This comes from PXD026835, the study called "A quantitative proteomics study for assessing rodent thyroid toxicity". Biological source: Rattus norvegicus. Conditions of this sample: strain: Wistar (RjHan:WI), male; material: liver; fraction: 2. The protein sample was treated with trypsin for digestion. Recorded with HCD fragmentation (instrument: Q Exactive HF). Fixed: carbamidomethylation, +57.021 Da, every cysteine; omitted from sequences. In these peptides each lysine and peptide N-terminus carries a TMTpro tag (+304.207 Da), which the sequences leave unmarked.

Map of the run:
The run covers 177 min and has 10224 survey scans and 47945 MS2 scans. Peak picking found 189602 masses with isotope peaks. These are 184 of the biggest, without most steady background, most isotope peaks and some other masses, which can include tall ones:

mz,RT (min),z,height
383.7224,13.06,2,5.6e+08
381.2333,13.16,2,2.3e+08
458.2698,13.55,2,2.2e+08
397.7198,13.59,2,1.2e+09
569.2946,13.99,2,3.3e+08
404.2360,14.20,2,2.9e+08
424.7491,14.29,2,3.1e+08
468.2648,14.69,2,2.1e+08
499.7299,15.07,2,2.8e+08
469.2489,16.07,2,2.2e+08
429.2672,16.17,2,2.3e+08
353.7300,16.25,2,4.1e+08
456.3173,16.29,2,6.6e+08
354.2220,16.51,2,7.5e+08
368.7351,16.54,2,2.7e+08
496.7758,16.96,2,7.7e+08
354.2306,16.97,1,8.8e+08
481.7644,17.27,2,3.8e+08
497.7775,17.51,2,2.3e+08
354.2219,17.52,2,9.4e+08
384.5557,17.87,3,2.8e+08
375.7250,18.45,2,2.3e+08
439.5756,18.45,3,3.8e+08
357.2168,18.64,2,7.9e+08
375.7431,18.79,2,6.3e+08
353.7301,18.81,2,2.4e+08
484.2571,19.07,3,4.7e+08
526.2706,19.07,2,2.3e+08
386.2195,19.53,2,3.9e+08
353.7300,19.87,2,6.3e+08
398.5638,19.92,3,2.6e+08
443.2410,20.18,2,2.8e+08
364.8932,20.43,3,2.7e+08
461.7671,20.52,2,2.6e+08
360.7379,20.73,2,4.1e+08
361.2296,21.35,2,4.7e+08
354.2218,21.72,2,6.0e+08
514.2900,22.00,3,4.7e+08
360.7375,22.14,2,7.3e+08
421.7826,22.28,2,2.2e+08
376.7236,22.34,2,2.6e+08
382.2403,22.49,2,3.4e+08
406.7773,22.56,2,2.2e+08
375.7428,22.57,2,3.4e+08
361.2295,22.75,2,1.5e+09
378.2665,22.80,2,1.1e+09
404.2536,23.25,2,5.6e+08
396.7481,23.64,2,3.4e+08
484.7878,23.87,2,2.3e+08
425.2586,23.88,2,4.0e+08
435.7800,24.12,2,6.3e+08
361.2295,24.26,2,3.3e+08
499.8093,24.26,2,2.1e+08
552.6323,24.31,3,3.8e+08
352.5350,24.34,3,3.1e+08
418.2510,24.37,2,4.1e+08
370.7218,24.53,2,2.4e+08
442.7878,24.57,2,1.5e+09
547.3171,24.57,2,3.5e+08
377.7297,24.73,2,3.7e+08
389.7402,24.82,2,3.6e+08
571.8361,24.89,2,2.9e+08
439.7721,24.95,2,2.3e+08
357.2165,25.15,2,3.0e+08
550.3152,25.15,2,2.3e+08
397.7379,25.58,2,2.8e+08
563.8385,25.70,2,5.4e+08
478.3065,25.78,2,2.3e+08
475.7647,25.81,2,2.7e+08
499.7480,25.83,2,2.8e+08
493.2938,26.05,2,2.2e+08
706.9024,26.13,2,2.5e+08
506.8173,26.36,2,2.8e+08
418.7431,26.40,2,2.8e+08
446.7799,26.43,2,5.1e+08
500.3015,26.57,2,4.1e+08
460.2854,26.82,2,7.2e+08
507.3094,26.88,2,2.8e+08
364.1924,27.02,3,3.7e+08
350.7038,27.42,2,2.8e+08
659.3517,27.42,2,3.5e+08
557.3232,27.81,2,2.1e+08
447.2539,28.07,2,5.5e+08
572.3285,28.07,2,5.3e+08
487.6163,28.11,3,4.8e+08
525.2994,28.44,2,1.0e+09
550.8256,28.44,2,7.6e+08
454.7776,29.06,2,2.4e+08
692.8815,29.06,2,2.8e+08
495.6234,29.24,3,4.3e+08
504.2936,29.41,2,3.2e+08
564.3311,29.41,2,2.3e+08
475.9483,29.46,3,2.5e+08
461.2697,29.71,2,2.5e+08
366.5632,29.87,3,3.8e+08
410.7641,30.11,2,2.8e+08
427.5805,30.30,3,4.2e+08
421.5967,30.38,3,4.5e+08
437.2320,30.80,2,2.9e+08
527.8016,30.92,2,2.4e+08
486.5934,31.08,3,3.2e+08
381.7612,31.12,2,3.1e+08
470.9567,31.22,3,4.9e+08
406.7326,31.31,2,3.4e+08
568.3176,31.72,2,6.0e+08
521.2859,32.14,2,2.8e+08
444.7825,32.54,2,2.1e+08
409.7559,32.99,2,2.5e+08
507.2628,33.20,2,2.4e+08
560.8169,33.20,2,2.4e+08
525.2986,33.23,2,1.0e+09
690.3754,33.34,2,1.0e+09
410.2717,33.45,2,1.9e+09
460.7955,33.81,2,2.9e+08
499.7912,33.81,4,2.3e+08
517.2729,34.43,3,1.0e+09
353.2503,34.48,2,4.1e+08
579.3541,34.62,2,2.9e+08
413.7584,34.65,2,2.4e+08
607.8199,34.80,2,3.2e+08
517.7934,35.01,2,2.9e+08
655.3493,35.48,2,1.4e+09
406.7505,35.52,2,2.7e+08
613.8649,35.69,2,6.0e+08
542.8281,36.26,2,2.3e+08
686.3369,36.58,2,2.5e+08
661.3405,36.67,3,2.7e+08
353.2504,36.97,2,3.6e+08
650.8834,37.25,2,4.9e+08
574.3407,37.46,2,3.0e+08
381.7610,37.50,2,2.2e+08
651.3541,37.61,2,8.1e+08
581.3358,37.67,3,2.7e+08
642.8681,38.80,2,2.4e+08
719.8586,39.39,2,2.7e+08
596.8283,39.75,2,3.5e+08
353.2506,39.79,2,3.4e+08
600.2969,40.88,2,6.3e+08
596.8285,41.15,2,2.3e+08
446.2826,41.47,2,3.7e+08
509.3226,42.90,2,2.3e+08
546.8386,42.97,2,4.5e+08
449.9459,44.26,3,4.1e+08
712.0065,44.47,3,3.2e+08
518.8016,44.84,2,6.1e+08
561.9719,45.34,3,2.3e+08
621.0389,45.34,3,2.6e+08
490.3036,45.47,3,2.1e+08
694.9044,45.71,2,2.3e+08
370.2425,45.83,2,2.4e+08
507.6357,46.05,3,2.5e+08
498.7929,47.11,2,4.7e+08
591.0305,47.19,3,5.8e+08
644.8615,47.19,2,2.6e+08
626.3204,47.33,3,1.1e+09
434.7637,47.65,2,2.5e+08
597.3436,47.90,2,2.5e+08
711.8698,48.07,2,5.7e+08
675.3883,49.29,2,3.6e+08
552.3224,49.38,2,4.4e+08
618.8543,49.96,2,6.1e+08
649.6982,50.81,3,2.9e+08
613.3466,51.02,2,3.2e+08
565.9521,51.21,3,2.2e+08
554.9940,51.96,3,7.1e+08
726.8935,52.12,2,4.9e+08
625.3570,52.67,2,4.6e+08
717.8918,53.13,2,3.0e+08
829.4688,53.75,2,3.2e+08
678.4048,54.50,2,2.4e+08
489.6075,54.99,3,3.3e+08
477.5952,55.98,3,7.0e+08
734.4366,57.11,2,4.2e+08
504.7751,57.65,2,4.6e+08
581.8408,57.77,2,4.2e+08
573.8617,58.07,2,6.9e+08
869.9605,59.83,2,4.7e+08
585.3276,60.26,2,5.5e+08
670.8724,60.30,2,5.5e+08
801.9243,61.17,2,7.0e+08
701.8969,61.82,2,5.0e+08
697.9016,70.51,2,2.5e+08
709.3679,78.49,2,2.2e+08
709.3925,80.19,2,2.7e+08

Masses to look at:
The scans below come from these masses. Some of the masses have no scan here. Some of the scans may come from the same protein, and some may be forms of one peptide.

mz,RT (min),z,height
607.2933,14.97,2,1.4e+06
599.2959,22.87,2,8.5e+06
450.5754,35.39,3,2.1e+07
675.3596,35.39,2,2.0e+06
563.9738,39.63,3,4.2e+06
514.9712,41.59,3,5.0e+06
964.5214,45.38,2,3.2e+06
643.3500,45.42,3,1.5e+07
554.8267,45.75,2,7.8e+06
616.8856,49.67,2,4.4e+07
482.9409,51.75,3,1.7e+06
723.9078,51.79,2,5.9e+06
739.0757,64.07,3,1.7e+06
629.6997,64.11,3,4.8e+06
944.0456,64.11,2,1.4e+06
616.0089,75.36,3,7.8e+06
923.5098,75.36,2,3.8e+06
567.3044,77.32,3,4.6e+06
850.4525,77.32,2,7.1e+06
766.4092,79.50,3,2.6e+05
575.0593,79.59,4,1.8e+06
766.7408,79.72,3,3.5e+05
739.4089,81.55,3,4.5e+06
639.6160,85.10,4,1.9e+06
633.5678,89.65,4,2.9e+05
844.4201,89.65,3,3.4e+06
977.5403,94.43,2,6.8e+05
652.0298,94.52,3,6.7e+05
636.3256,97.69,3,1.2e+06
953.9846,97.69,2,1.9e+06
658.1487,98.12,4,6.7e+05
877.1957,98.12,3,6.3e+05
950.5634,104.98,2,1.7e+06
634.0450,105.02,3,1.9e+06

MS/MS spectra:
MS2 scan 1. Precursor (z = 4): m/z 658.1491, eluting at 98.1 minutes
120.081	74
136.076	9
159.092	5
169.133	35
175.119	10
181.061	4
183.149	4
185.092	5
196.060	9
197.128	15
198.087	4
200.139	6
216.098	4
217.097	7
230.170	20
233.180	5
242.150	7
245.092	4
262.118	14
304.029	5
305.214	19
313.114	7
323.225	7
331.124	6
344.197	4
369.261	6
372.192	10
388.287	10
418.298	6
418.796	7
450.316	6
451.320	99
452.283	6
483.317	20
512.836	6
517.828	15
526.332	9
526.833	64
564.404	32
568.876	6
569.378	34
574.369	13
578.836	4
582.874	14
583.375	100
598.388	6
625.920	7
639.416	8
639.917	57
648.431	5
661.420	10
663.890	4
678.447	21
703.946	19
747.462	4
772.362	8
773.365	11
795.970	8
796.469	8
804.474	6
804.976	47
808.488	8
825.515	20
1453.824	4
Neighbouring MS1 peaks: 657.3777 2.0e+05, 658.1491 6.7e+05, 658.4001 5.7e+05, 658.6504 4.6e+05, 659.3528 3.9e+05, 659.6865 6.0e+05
What each peak is: 120.081 immonium F, 169.133 int(PV-28), 197.128 int(PV), 198.087 int(QS-18), 216.098 int(QS), 242.150 int(IQ), 262.118 int(FN), 305.214 tag ion, 313.114 int(QSD-18), 331.124 int(QSD), 344.197 int(PVF), 369.261 b1^2, 418.796 b2^2, 451.320 y1, 483.317 b3^2, 517.828 b4-18^2, 526.833 b4^2, 564.404 y2, 574.369 b5-18^2, 583.375 b5^2, 639.917 b6^2, 661.420 y3-17, 678.447 y3, 703.946 b7^2, 747.462 b8^2, 795.970 b9-18^2, 796.469 b9-17^2, 804.976 b9^2, 808.488 y4-17, 825.515 y4
Putative peptide: KVESIIQSDPVFNLK
Match probability: 0.99

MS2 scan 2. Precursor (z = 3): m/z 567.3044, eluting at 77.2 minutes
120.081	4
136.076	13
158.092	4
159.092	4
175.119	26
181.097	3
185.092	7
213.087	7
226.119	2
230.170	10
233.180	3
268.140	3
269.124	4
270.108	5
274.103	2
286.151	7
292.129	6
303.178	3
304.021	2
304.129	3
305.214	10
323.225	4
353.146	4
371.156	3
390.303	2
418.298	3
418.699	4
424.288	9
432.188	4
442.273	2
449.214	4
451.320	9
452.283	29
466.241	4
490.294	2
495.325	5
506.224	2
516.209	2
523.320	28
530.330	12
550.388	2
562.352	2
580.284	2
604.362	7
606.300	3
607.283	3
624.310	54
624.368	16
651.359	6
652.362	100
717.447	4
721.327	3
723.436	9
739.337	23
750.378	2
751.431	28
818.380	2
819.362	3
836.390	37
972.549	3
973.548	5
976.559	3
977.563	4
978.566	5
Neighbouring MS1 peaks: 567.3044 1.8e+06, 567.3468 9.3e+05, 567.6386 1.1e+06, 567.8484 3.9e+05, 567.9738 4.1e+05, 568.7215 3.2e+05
What each peak is: 120.081 immonium F, 136.076 immonium Y, 158.092 y1-17, 175.119 y1, 185.092 int(PD-28), 213.087 int(PD), 270.108 int(PDG), 274.103 int(DGT), 286.151 y2-17, 292.129 int(YQ), 303.178 y2, 305.214 tag ion, 371.156 int(PDGT), 418.699 y7^2, 424.288 a1, 449.214 y3-17, 452.283 b1, 466.241 y3, 495.325 a2, 523.320 b2, 606.300 y5-18, 607.283 y5-17, 624.310 y5, 624.368 a3, 652.362 b3, 721.327 y6-18, 723.436 a4, 739.337 y6, 751.431 b4, 818.380 y7-18, 819.362 y7-17, 836.390 y7
Putative peptide: FAEVLPDGTYQR
Match probability: 0.99

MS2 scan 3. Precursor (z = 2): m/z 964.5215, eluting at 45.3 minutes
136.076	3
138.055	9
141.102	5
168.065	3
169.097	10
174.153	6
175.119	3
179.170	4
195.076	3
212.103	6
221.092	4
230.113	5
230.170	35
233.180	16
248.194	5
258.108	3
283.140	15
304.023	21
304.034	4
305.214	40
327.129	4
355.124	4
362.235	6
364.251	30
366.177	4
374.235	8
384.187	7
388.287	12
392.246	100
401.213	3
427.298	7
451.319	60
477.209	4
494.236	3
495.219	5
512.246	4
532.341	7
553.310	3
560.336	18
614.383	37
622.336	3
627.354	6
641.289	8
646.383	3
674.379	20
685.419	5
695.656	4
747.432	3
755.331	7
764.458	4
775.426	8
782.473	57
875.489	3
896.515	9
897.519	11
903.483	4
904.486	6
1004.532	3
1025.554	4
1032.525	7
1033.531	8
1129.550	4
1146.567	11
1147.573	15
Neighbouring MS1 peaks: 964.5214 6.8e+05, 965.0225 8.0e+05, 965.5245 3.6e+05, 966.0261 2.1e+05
What each peak is: 136.076 immonium Y, 141.102 int(PA-28), 169.097 int(PA), 212.103 int(NP), 230.113 int(TQ), 258.108 int(QE), 283.140 int(PAN), 305.214 tag ion, 364.251 a1, 384.187 int(PANT), 392.246 b1, 451.319 y1, 512.246 int(PANTQ), 532.341 a3, 560.336 b3, 614.383 y2, 641.289 int(PANTQE), 646.383 a4, 674.379 b4, 685.419 y3, 747.432 a5, 764.458 y4-18, 775.426 b5, 782.473 y4, 875.489 a6, 896.515 y5, 903.483 b6, 1004.532 a7, 1025.554 y6, 1032.525 b7, 1033.531 b7 iso1, 1129.550 b8-17, 1146.567 b8, 1147.573 b8 iso1
Putative peptide: SPANTQENPAYK
Match probability: 0.99

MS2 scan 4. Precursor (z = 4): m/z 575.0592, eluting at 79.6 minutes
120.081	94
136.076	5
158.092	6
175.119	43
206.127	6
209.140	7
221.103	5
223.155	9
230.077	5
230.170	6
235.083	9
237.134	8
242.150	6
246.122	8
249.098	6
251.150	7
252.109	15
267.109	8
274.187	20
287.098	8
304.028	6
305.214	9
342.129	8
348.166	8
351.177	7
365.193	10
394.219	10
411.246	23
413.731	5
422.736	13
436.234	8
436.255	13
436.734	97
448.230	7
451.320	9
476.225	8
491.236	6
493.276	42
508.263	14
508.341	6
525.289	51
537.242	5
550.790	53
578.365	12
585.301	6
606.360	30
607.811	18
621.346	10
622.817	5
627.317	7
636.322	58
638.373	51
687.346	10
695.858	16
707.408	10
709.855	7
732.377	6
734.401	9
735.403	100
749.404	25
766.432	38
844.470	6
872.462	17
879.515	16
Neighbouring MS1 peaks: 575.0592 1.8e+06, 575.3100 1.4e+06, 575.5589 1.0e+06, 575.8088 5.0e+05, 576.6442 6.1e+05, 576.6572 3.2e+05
What each peak is: 120.081 immonium F, 158.092 y1-17, 175.119 y1, 206.127 y3^2, 209.140 int(HV-28), 223.155 int(HI-28), 230.077 int(DN), 237.134 int(HV), 242.150 int(LQ), 249.098 int(EH-18), 251.150 int(HI), 252.109 int(NH), 267.109 int(EH), 274.187 y2, 287.098 int(DNG), 305.214 tag ion, 351.177 int(NHV), 365.193 int(LNH), 394.219 y3-17, 411.246 y3, 436.255 b1, 436.734 b5^2, 493.276 b2, 508.263 y4-17, 525.289 y4, 550.790 b7^2, 578.365 a3, 606.360 b3, 607.811 b8^2, 621.346 y5-17, 627.317 b9-18^2, 636.322 b9^2, 638.373 y5, 707.408 a4, 709.855 b10^2, 735.403 b4, 749.404 y6-17, 766.432 y6, 844.470 a5, 872.462 b5, 879.515 y7
Putative peptide: MGLEHIDNGFLQLNHVR
Match probability: 0.99

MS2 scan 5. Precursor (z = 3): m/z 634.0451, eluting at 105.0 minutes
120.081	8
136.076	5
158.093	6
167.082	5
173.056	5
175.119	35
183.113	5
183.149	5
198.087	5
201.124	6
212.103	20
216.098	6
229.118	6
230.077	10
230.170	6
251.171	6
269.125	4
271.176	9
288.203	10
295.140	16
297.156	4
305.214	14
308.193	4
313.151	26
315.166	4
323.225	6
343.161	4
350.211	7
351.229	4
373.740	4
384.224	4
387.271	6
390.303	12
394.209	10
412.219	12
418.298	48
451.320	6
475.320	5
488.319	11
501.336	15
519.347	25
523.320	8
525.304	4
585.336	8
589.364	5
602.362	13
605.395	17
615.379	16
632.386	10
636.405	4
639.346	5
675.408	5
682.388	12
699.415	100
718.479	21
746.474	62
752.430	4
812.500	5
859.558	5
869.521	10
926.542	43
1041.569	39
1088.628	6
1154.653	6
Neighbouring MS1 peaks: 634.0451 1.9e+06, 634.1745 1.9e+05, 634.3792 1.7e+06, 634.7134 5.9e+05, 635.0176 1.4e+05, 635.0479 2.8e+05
What each peak is: 158.093 y1-17, 173.056 int(DG), 175.119 y1, 183.113 int(TV-18), 198.087 int(TN-18), 201.124 int(TV), 212.103 int(PN), 216.098 int(TN), 229.118 int(LD), 230.077 int(DGG), 271.176 y2-17, 288.203 y2, 295.140 int(PNT-18), 297.156 int(NTV-18), 305.214 tag ion, 313.151 int(PNT), 315.166 int(NTV), 343.161 int(LDGG), 350.211 y6^2, 387.271 y3, 390.303 a1, 412.219 int(PNTV), 418.298 b1, 488.319 y4, 501.336 b2-18, 519.347 b2, 525.304 int(PNTVL), 585.336 y5-17, 602.362 y5, 605.395 a3, 615.379 b3-18, 682.388 y6-17, 699.415 y6, 718.479 a4, 746.474 b4, 812.500 y7, 859.558 b5, 869.521 y8, 926.542 y9, 1041.569 y10, 1088.628 b8, 1154.653 y11
Putative peptide: LTNILDGGLPNTVLR
Match probability: 0.99

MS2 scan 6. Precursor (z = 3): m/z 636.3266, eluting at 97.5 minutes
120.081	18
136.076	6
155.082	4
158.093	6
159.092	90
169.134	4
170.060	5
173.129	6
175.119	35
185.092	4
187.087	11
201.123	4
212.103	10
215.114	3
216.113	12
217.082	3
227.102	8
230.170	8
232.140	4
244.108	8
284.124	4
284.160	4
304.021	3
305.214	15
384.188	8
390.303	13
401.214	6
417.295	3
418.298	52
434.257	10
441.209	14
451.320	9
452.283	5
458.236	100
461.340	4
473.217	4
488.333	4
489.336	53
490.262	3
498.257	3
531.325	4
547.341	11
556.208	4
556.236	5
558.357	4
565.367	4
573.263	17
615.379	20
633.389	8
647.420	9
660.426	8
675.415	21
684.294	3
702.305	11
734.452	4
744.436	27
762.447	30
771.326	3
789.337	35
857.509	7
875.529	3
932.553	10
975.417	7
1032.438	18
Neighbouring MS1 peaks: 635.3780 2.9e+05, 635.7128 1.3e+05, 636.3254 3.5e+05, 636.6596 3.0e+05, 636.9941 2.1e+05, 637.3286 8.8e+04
What each peak is: 155.082 int(GP), 158.093 y1-17, 159.092 immonium W, 173.129 int(SL-28), 175.119 y1, 201.123 int(SL), 216.113 int(GW-28), 217.082 int(SE), 227.102 int(PE), 244.108 int(GW), 284.124 int(GPE), 305.214 tag ion, 384.188 y3-17, 390.303 a1, 401.214 y3, 418.298 b1, 441.209 y4-17, 458.236 y4, 461.340 a2, 489.336 b2, 556.236 y5-17, 573.263 y5, 647.420 a3, 675.415 b3, 684.294 y6-18, 702.305 y6, 734.452 a4, 744.436 b4-18, 762.447 b4, 771.326 y7-18, 789.337 y7, 875.529 b5, 932.553 b6, 975.417 y8, 1032.438 y9
Putative peptide: LAWSLGWSEDGPER
Match probability: 0.99

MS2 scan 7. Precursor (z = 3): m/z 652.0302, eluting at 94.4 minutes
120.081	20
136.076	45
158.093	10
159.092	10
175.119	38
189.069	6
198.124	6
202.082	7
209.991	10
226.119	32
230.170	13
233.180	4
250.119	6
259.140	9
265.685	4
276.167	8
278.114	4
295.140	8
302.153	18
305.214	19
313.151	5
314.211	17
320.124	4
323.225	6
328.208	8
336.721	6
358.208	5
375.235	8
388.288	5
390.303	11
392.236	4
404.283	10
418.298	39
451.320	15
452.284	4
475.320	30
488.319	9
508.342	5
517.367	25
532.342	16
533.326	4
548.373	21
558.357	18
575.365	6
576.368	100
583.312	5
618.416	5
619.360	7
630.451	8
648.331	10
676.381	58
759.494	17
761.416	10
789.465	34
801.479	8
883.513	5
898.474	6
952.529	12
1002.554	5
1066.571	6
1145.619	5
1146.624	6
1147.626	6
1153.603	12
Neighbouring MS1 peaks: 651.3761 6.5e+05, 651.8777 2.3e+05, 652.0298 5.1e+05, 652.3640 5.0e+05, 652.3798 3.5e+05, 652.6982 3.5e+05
What each peak is: 136.076 immonium Y, 158.093 y1-17, 175.119 y1, 189.069 int(GM), 198.124 int(PQ-28), 202.082 int(SN), 226.119 int(PQ), 250.119 int(NY-28), 259.140 y2-17, 276.167 y2, 278.114 int(NY), 295.140 int(PQS-18), 302.153 int(LGM), 305.214 tag ion, 313.151 int(PQS), 358.208 y3-17, 375.235 y3, 390.303 a1, 418.298 b1, 475.320 b2, 488.319 y4, 548.373 a3, 558.357 b3-18, 576.368 b3, 619.360 y5, 676.381 y6, 789.465 y7, 801.479 b5, 952.529 y8, 1002.554 b7, 1066.571 y9, 1153.603 y10
Putative peptide: LGTPQSNYLGMLVTR
Match probability: 0.99
Likely co-fragmented peptide: LVLEVAQHLGESTVR (3+), giving 517.367 b2, 630.451 b3, 648.331 y6, 759.494 b4, 761.416 y7, 898.474 y8

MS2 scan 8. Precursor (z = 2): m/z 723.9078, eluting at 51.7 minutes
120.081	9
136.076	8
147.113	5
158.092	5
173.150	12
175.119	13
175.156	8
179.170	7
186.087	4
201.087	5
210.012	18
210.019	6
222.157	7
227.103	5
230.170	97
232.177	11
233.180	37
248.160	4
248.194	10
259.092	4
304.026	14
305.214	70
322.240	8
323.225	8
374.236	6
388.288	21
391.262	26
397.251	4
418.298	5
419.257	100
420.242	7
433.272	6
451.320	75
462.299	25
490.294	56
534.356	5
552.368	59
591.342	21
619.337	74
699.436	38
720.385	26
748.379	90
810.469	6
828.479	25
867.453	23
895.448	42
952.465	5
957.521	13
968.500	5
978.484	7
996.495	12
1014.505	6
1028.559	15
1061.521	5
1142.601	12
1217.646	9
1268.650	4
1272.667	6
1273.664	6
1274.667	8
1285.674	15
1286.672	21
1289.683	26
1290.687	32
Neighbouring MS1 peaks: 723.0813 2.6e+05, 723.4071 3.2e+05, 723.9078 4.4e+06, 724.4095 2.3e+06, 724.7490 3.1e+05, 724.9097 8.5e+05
What each peak is: 120.081 immonium F, 201.087 int(AE), 259.092 int(EE), 305.214 tag ion, 391.262 a1, 419.257 b1, 451.320 y1, 462.299 a2, 490.294 b2, 534.356 y2-18, 552.368 y2, 591.342 a3, 619.337 b3, 699.436 y3, 720.385 a4, 748.379 b4, 810.469 y4-18, 828.479 y4, 867.453 a5, 895.448 b5, 957.521 y5, 968.500 a6, 978.484 b6-18, 996.495 b6, 1028.559 y6
Putative peptide: NAEEFTK
Match probability: 0.99

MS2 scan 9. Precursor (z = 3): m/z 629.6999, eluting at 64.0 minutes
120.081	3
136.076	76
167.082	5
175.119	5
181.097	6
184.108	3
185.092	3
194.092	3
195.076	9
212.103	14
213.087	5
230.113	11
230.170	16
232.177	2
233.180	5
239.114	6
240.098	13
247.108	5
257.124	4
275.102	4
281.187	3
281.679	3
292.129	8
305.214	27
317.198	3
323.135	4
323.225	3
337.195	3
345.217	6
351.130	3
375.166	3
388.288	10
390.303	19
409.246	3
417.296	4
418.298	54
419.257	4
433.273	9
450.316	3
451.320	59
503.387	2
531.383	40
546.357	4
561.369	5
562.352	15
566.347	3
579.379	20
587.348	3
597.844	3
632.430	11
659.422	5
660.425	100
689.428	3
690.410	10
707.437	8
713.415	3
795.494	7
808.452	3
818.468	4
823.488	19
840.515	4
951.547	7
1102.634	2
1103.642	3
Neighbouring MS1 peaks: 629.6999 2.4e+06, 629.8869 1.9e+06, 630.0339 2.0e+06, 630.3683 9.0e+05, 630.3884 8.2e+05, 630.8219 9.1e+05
What each peak is: 136.076 immonium Y, 212.103 int(QT-18), 230.113 int(QT), 257.124 int(QQ), 281.679 y2-17^2, 292.129 int(YQ), 305.214 tag ion, 390.303 a1, 418.298 b1, 451.320 y1, 503.387 a2, 531.383 b2, 561.369 y2-18, 562.352 y2-17, 579.379 y2, 632.430 a3, 660.425 b3, 689.428 y3-18, 690.410 y3-17, 707.437 y3, 795.494 a4, 818.468 y4-17, 823.488 b4, 951.547 b5
Putative peptide: ILEYQTQQQK
Match probability: 0.99

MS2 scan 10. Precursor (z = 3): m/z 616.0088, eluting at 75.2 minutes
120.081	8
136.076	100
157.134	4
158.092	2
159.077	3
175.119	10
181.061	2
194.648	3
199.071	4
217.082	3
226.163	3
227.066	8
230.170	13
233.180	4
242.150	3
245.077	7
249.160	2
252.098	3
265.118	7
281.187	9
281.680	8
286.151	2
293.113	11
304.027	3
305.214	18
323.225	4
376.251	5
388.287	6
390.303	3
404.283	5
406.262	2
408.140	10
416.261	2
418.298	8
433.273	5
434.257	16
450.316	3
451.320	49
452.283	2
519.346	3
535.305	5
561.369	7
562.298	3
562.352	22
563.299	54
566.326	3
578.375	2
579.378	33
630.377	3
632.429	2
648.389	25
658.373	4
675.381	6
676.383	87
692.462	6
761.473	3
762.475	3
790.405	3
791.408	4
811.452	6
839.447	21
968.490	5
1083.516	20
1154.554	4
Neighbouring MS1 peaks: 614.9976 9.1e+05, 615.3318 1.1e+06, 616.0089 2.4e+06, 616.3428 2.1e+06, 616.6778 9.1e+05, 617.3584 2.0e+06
What each peak is: 136.076 immonium Y, 217.082 int(ED-28), 226.163 y1^2, 227.066 int(ED-18), 242.150 int(IQ), 245.077 int(ED), 265.118 int(YE-28), 281.680 y2-17^2, 293.113 int(YE), 305.214 tag ion, 406.262 a1, 408.140 int(YED), 434.257 b1, 451.320 y1, 535.305 a2, 561.369 y2-18, 562.352 y2-17, 563.299 b2, 579.378 y2, 648.389 a3, 658.373 b3-18, 676.383 b3, 692.462 y3, 811.452 a4, 839.447 b4, 968.490 b5, 1083.516 b6, 1154.554 b7
Putative peptide: EELYEDAIQK
Match probability: 0.99

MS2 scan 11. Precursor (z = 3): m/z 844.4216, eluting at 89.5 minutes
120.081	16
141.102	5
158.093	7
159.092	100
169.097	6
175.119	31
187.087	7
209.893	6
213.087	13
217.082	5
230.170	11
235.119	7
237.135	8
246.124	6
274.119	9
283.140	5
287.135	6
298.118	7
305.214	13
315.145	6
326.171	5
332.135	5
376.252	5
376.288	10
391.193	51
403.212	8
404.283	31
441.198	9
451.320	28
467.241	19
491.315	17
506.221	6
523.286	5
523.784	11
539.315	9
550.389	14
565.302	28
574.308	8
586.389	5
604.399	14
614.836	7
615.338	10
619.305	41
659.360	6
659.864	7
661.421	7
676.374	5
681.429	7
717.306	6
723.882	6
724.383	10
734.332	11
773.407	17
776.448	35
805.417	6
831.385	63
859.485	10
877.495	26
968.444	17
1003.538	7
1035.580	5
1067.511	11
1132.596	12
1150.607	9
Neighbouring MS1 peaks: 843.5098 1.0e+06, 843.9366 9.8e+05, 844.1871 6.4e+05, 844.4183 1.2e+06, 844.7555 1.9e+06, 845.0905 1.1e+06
What each peak is: 158.093 y1-17, 159.092 immonium W, 175.119 y1, 213.087 int(PD), 217.082 int(DT), 235.119 int(HP), 237.135 int(VH), 246.124 int(WS-28), 274.119 int(WS), 287.135 y2-17, 305.214 tag ion, 315.145 int(WQ), 326.171 int(PDI), 376.288 a1, 391.193 y3, 404.283 b1, 441.198 int(PDID), 491.315 b2, 506.221 y4, 586.389 b3-18, 604.399 b3, 619.305 y5, 661.421 b4, 717.306 y6-17, 734.332 y6, 776.448 b5, 831.385 y7, 859.485 b6-18, 877.495 b6, 968.444 y8, 1067.511 y9, 1132.596 b8-18, 1150.607 b8
Putative peptide: VSLGDTWSWQVHPDIDSER
Match probability: 0.99

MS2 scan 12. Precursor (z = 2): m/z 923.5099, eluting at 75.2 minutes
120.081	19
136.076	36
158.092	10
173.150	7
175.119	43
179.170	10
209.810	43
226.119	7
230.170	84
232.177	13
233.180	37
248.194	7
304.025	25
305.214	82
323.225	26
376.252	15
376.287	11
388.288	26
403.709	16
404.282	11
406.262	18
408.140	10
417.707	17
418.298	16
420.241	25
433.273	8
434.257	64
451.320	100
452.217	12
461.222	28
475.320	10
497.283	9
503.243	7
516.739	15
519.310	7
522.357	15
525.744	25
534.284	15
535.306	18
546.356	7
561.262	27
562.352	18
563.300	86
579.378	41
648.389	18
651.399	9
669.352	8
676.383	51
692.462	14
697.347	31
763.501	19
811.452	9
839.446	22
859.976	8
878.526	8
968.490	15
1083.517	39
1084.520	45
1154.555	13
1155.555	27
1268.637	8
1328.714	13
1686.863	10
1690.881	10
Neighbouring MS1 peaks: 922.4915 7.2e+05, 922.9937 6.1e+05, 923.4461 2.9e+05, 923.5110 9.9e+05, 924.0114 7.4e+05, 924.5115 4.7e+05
Same neutral mass as scan 10, in a different charge state and at about the same time. The peaks in common include that scan's b3, b4, b5, b6, b7, y1, y2 and y3.
What each peak is: 136.076 immonium Y, 305.214 tag ion, 406.262 a1, 408.140 int(YED), 434.257 b1, 451.320 y1, 535.306 a2, 562.352 y2-17, 563.300 b2, 579.378 y2, 648.389 a3, 676.383 b3, 692.462 y3, 763.501 y4, 811.452 a4, 839.446 b4, 878.526 y5, 968.490 b5, 1083.517 b6, 1084.520 b6 iso1, 1154.555 b7
Putative peptide: EELYEDAIQK
Match probability: 0.99

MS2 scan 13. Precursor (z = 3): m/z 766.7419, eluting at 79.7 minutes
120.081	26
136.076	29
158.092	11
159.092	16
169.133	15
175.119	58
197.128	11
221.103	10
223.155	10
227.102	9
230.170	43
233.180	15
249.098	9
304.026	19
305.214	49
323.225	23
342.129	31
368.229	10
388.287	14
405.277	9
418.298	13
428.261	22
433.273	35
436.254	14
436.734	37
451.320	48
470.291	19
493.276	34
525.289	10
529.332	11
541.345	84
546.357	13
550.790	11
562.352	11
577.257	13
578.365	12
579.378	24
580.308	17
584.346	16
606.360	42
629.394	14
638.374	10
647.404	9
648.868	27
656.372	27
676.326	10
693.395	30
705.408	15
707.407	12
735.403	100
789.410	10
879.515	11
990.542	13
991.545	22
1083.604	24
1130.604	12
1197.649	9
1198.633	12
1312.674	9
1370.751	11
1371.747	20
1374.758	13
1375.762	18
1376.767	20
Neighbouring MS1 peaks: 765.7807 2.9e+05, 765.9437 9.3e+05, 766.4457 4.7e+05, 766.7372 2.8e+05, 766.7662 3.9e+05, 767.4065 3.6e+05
What each peak is: 120.081 immonium F, 158.092 y1-17, 175.119 y1, 305.214 tag ion, 436.254 b1, 436.734 b5^2, 493.276 b2, 525.289 y4, 550.790 b7^2, 578.365 a3, 606.360 b3, 638.374 y5, 707.407 a4, 735.403 b4, 879.515 y7, 1083.604 y9, 1197.649 y10, 1312.674 y11
Putative peptide: MGLEHIDNGFLQLNHVR with an M+1 precursor
Match probability: 0.98

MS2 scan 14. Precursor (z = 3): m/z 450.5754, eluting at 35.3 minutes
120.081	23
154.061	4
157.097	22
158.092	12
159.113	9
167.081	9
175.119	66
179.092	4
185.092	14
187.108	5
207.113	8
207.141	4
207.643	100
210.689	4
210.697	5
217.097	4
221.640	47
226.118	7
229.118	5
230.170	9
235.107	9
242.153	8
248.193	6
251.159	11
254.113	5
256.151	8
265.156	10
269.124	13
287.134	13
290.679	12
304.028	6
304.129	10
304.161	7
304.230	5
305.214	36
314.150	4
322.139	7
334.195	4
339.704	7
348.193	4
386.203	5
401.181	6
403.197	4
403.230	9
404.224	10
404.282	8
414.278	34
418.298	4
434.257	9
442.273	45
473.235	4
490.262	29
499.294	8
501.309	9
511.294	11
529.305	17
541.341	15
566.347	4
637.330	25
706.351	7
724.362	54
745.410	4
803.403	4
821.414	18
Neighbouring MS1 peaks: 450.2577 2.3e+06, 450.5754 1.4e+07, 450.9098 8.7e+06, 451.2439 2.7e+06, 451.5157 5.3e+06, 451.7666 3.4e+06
What each peak is: 120.081 immonium F, 157.097 int(SP-28), 158.092 y1-17, 159.113 int(SV-28), 167.081 int(SP-18), 175.119 y1, 185.092 int(SP), 187.108 int(SV), 207.113 int(SF-28), 217.097 int(SF-18), 221.640 b1^2, 229.118 int(VE), 235.107 int(SF), 256.151 b2-18^2, 265.156 b2^2, 287.134 y2-17, 304.129 int(SFS-18), 304.161 y2, 305.214 tag ion, 322.139 int(SFS), 348.193 b4-18^2, 386.203 y3-17, 403.230 y3, 414.278 a1, 442.273 b1, 473.235 y4-17, 490.262 y4, 501.309 a2, 511.294 b2-18, 529.305 b2, 637.330 y5, 706.351 y6-18, 724.362 y6, 803.403 y7-18, 821.414 y7
Putative peptide: HSPSFSVER
Match probability: 0.99

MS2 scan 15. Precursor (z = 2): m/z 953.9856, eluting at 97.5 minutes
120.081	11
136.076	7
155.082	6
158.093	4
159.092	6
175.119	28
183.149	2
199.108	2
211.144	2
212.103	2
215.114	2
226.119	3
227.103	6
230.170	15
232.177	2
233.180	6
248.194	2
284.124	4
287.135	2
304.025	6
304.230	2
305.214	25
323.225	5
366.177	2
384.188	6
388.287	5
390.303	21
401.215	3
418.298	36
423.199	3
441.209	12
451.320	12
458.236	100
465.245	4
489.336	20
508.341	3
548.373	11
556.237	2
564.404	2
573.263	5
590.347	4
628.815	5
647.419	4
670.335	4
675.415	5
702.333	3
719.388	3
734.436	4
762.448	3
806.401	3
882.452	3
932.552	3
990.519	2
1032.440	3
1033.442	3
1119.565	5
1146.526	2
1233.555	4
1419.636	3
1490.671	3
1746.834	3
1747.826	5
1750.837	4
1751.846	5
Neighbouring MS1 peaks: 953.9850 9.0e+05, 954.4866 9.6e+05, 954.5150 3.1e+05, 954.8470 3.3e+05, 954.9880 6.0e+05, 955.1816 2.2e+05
Same neutral mass as scan 6, in a different charge state and at about the same time. Recurring here: that scan's b3, b4, b6, y1, y3, y4, y5 and y9.
What each peak is: 155.082 int(GP), 158.093 y1-17, 159.092 immonium W, 175.119 y1, 199.108 int(PE-28), 227.103 int(PE), 284.124 int(GPE), 287.135 y2-17, 305.214 tag ion, 384.188 y3-17, 390.303 a1, 401.215 y3, 418.298 b1, 441.209 y4-17, 458.236 y4, 489.336 b2, 556.237 y5-17, 573.263 y5, 647.419 a3, 675.415 b3, 762.448 b4, 932.552 b6, 1032.440 y9, 1033.442 y9 iso1
Putative peptide: LAWSLGWSEDGPER
Match probability: 0.99

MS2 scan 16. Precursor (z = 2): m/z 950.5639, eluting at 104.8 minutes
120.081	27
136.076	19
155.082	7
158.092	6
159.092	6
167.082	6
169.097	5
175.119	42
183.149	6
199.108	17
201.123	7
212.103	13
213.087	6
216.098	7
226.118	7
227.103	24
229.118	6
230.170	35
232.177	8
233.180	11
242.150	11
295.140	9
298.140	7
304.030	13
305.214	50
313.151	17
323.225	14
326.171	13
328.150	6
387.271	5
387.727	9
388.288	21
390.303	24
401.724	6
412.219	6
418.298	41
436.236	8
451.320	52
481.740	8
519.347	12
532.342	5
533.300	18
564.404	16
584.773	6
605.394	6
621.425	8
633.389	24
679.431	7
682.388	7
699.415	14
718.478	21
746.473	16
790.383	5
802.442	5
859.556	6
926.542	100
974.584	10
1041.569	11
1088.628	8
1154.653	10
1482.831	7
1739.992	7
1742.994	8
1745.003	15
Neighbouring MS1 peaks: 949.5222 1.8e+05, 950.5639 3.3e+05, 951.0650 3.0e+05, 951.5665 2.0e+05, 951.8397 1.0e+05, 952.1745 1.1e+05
The same neutral mass as scan 5, in a different charge state and at about the same time. Shared peaks include scan 5's b5, b8, y1, y3, y6, y9, y10 and y11.
What each peak is: 158.092 y1-17, 175.119 y1, 295.140 int(PNT-18), 305.214 tag ion, 313.151 int(PNT), 387.271 y3, 390.303 a1, 412.219 int(PNTV), 418.298 b1, 519.347 b2, 605.394 a3, 633.389 b3, 682.388 y6-17, 699.415 y6, 718.478 a4, 746.473 b4, 859.556 b5, 926.542 y9, 974.584 b6, 1041.569 y10, 1088.628 b8, 1154.653 y11, 1482.831 y14
Putative peptide: LTNILDGGLPNTVLR
Match probability: 0.99

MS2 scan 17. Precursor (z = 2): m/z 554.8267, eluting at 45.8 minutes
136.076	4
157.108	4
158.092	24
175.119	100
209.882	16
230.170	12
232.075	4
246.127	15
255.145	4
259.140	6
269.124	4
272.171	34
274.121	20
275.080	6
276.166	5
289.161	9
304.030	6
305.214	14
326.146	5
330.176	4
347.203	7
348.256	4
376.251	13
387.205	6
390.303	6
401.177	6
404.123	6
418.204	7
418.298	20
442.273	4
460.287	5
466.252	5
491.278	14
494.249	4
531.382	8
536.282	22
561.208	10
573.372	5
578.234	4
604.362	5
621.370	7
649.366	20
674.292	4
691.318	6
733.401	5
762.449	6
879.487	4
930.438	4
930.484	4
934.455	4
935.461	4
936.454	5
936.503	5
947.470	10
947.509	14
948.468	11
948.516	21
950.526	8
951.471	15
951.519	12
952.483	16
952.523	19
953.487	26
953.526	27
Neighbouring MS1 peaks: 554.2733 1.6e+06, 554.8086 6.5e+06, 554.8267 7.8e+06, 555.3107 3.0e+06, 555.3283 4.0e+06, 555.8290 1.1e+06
What each peak is: 157.108 y1-18, 158.092 y1-17, 175.119 y1, 259.140 y2-17, 276.166 y2, 305.214 tag ion, 330.176 y3-17, 347.203 y3, 348.256 a1, 376.251 b1, 387.205 int(CII), 442.273 y4-18, 460.287 y4, 536.282 b2, 573.372 y5, 621.370 a3, 649.366 b3, 733.401 y6, 762.449 b4
Putative peptide: ACIIATR
Match probability: 0.99

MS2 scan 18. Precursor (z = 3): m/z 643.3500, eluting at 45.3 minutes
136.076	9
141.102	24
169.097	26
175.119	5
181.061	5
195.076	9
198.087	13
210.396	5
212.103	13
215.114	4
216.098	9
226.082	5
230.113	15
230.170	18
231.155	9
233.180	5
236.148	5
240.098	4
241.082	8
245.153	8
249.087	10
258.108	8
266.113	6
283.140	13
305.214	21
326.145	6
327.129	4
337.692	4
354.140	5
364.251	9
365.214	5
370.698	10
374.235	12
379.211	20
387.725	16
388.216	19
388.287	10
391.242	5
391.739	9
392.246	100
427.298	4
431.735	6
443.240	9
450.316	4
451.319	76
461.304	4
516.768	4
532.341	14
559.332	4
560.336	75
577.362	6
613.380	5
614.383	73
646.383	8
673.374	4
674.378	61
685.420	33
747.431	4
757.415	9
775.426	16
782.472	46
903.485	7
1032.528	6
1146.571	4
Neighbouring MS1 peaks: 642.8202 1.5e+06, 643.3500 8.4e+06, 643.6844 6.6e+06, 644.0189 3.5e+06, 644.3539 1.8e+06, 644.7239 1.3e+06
Same neutral mass as scan 3, at another charge and at about the same time. The peaks in common include scan 3's b5, b6, b7, b8, y1, y2, y3 and y4.
What each peak is: 136.076 immonium Y, 141.102 int(PA-28), 169.097 int(PA), 198.087 int(NT-18), 212.103 int(NP), 216.098 int(NT), 230.113 int(TQ), 240.098 int(QE-18), 258.108 int(QE), 283.140 int(PAN), 305.214 tag ion, 364.251 a1, 391.739 y4^2, 392.246 b1, 451.319 y1, 461.304 a2, 532.341 a3, 560.336 b3, 614.383 y2, 646.383 a4, 674.378 b4, 685.420 y3, 747.431 a5, 757.415 b5-18, 775.426 b5, 782.472 y4, 903.485 b6, 1032.528 b7, 1146.571 b8
Putative peptide: SPANTQENPAYK
Match probability: 0.99

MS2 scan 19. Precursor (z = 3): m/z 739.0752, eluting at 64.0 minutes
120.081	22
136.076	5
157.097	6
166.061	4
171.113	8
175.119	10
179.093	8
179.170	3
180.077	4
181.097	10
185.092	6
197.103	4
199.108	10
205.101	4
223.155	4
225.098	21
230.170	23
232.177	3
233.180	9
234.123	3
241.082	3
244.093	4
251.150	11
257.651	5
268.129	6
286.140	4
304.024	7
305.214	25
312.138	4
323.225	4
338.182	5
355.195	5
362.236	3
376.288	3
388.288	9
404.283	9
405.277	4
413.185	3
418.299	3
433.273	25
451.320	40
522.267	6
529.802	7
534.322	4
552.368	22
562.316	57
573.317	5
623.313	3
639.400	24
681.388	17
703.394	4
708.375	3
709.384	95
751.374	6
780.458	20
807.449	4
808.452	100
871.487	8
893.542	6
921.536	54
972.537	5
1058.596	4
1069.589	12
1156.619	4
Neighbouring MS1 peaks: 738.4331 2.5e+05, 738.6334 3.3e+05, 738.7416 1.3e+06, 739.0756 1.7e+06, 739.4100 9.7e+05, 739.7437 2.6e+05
What each peak is: 120.081 immonium F, 157.097 int(SP-28), 171.113 int(PT-28), 181.097 int(PT-18), 185.092 int(SP), 197.103 int(HS-28), 199.108 int(PT), 223.155 int(IH-28), 225.098 int(HS), 251.150 int(IH), 268.129 int(SPT-18), 286.140 int(SPT), 305.214 tag ion, 338.182 int(IHS), 405.277 a1, 433.273 b1, 451.320 y1, 529.802 b6^2, 534.322 a2, 552.368 y2, 562.316 b2, 573.317 b7^2, 639.400 y3, 681.388 a3, 709.384 b3, 780.458 a4, 808.452 b4, 871.487 y5, 893.542 a5, 921.536 b5, 972.537 y6, 1058.596 b6, 1069.589 y7, 1156.619 y8
Putative peptide: QEFVIHSPTMTSTK with an M+1 precursor
Match probability: 0.99

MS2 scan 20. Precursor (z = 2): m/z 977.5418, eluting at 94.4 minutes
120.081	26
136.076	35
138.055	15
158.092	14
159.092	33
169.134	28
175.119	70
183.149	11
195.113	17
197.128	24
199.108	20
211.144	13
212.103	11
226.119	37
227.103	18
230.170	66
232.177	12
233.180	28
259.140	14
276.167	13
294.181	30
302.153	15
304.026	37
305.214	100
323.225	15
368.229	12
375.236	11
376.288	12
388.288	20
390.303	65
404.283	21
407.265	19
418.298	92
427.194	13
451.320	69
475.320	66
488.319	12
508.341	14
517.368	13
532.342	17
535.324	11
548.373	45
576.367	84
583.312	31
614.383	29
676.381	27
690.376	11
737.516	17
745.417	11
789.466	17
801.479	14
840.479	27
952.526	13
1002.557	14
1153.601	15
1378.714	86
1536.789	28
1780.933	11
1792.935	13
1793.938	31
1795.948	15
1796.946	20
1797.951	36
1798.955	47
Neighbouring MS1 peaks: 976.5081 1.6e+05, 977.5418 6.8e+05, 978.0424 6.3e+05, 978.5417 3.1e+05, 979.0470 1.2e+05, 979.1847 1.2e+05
Same neutral mass as scan 7, at another charge and at about the same time. Shared peaks include scan 7's y1, y2, y3, y4, y6, y7, y8 and y10.
What each peak is: 136.076 immonium Y, 158.092 y1-17, 175.119 y1, 199.108 int(TP), 226.119 int(PQ), 259.140 y2-17, 276.167 y2, 302.153 int(LGM), 305.214 tag ion, 375.236 y3, 390.303 a1, 418.298 b1, 427.194 int(PQSN), 475.320 b2, 488.319 y4, 548.373 a3, 576.367 b3, 676.381 y6, 789.466 y7, 801.479 b5, 952.526 y8, 1002.557 b7, 1153.601 y10, 1378.714 y12, 1536.789 y14
Putative peptide: LGTPQSNYLGMLVTR
Match probability: 0.99

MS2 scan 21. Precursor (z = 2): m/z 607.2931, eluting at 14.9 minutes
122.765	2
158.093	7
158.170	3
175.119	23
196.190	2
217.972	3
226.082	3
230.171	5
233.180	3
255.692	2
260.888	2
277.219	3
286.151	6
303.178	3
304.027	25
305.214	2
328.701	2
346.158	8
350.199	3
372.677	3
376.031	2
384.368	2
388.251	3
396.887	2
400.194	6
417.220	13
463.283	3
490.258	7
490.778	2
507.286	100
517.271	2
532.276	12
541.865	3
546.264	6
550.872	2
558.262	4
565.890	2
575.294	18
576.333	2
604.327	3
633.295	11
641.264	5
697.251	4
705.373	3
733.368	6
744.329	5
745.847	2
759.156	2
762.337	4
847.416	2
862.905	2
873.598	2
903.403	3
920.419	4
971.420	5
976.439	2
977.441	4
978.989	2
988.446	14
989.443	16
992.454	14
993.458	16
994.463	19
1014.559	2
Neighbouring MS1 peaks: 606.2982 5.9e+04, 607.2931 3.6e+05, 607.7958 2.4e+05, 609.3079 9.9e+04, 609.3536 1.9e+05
What each peak is: 158.093 y1-17, 175.119 y1, 286.151 y2-17, 303.178 y2, 305.214 tag ion, 400.194 y3-17, 417.220 y3, 546.264 y4, 575.294 precursor-64^2, 604.327 b3-64, 633.295 y5, 733.368 b4-64, 744.329 y6-18, 762.337 y6, 847.416 b5-64
Putative peptide: M[+15.9949]ESENQR
Match probability: 0.99

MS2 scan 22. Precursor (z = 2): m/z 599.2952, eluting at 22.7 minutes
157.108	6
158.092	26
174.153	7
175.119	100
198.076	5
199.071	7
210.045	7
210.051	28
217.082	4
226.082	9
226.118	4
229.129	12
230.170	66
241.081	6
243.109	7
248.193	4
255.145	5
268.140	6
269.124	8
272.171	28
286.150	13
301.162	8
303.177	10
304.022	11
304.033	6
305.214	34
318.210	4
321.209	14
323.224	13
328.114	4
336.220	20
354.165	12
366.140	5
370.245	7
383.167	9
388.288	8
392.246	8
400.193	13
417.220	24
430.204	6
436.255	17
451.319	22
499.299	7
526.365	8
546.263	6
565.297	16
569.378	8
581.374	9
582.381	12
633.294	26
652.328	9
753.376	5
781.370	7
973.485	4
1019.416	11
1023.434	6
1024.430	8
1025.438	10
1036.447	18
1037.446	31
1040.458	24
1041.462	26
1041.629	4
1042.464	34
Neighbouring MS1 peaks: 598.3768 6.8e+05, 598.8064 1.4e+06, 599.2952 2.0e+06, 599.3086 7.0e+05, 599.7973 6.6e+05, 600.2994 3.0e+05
Relative to scan 21, this peptide measures about 16.00 Da lighter. Recurring here: that scan's y1, y2, y3, y4 and y5.
What each peak is: 157.108 y1-18, 158.092 y1-17, 175.119 y1, 286.150 y2-17, 303.177 y2, 305.214 tag ion, 400.193 y3-17, 417.220 y3, 436.255 b1, 546.263 y4, 565.297 b2, 633.294 y5, 652.328 b3, 753.376 a4, 781.370 b4
Putative peptide: MESENQR
Match probability: 0.99

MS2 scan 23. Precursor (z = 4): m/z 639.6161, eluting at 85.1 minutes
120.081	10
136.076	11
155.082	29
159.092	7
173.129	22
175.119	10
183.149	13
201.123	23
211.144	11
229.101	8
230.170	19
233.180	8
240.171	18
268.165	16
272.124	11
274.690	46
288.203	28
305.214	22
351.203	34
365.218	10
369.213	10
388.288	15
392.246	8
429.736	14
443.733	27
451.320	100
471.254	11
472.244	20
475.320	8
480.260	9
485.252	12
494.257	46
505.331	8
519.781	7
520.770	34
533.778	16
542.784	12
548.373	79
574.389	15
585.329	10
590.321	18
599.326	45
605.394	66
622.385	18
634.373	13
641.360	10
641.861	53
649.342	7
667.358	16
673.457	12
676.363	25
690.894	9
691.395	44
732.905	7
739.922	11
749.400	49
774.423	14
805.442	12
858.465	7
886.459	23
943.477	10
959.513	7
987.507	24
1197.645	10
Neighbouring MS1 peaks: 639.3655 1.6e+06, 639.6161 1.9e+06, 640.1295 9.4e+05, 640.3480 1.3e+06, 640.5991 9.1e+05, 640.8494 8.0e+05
What each peak is: 155.082 int(PG), 173.129 int(TV-28), 183.149 int(PL-28), 201.123 int(TV), 211.144 int(PL), 268.165 int(LPG), 272.124 int(VGD), 274.690 y2^2, 305.214 tag ion, 365.218 int(PLPG), 369.213 int(PGIT), 392.246 b1, 443.733 b5^2, 451.320 y1, 485.252 b6-18^2, 494.257 b6^2, 505.331 b2, 533.778 b7-18^2, 542.784 b7^2, 548.373 y2, 590.321 b8-18^2, 599.326 b8^2, 605.394 y3, 634.373 b3, 667.358 b10-18^2, 676.363 b10^2, 732.905 b11^2, 749.400 b4, 774.423 b12-18^2, 858.465 a5, 886.459 b5, 959.513 a6, 987.507 b6, 1197.645 b8
Putative peptide: SLEDHTPLPGITVGDIGPK with an M+1 precursor
Match probability: 0.99

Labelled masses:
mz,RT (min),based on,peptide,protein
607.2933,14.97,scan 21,M[+15.9949]ESENQR,Chchd3
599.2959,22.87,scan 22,MESENQR,Chchd3
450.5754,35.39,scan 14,HSPSFSVER,Acox2
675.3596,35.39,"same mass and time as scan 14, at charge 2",HSPSFSVER,Acox2
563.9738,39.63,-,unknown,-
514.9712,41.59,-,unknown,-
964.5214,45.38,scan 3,SPANTQENPAYK,a variant or close relative of Acox2
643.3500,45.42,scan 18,SPANTQENPAYK,a variant or close relative of Acox2
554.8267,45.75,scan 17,ACIIATR,Acox2
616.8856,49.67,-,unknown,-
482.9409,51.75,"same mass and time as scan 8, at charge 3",NAEEFTK,Ube2l3
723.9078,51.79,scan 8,NAEEFTK,Ube2l3
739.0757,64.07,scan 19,QEFVIHSPTMTSTK with an M+1 precursor,a variant or close relative of Acox2
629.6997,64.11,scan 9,ILEYQTQQQK,Acox2
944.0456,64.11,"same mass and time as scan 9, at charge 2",ILEYQTQQQK,Acox2
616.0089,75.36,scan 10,EELYEDAIQK,Acox2
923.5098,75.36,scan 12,EELYEDAIQK,Acox2
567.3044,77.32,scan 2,FAEVLPDGTYQR,Acox2
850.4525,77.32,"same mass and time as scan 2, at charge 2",FAEVLPDGTYQR,Acox2
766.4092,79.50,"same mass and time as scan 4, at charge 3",MGLEHIDNGFLQLNHVR,Acox2
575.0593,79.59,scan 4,MGLEHIDNGFLQLNHVR,Acox2
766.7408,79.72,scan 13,MGLEHIDNGFLQLNHVR with an M+1 precursor,Acox2
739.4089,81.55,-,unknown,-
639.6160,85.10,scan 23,SLEDHTPLPGITVGDIGPK with an M+1 precursor,Acox2
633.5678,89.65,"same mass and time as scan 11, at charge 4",VSLGDTWSWQVHPDIDSER,a variant or close relative of Acox2
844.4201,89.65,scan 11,VSLGDTWSWQVHPDIDSER,a variant or close relative of Acox2
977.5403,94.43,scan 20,LGTPQSNYLGMLVTR,Acox2
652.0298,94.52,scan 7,LGTPQSNYLGMLVTR,Acox2
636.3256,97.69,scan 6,LAWSLGWSEDGPER,Acox2
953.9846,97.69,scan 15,LAWSLGWSEDGPER,Acox2
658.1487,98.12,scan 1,KVESIIQSDPVFNLK,Acox2
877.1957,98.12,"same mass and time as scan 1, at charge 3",KVESIIQSDPVFNLK,Acox2
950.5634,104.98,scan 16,LTNILDGGLPNTVLR,Acox2
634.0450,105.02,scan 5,LTNILDGGLPNTVLR,Acox2

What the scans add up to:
- Scans 1, 2, 3, 4, 5, 6, 7, 9, 10, 11, 12, 13, 14, 15, 16, 17, 18, 19, 20 and 23: 14 peptides of Peroxisomal acyl-coenzyme A oxidase 2 (Acox2, P97562) or of its close relatives.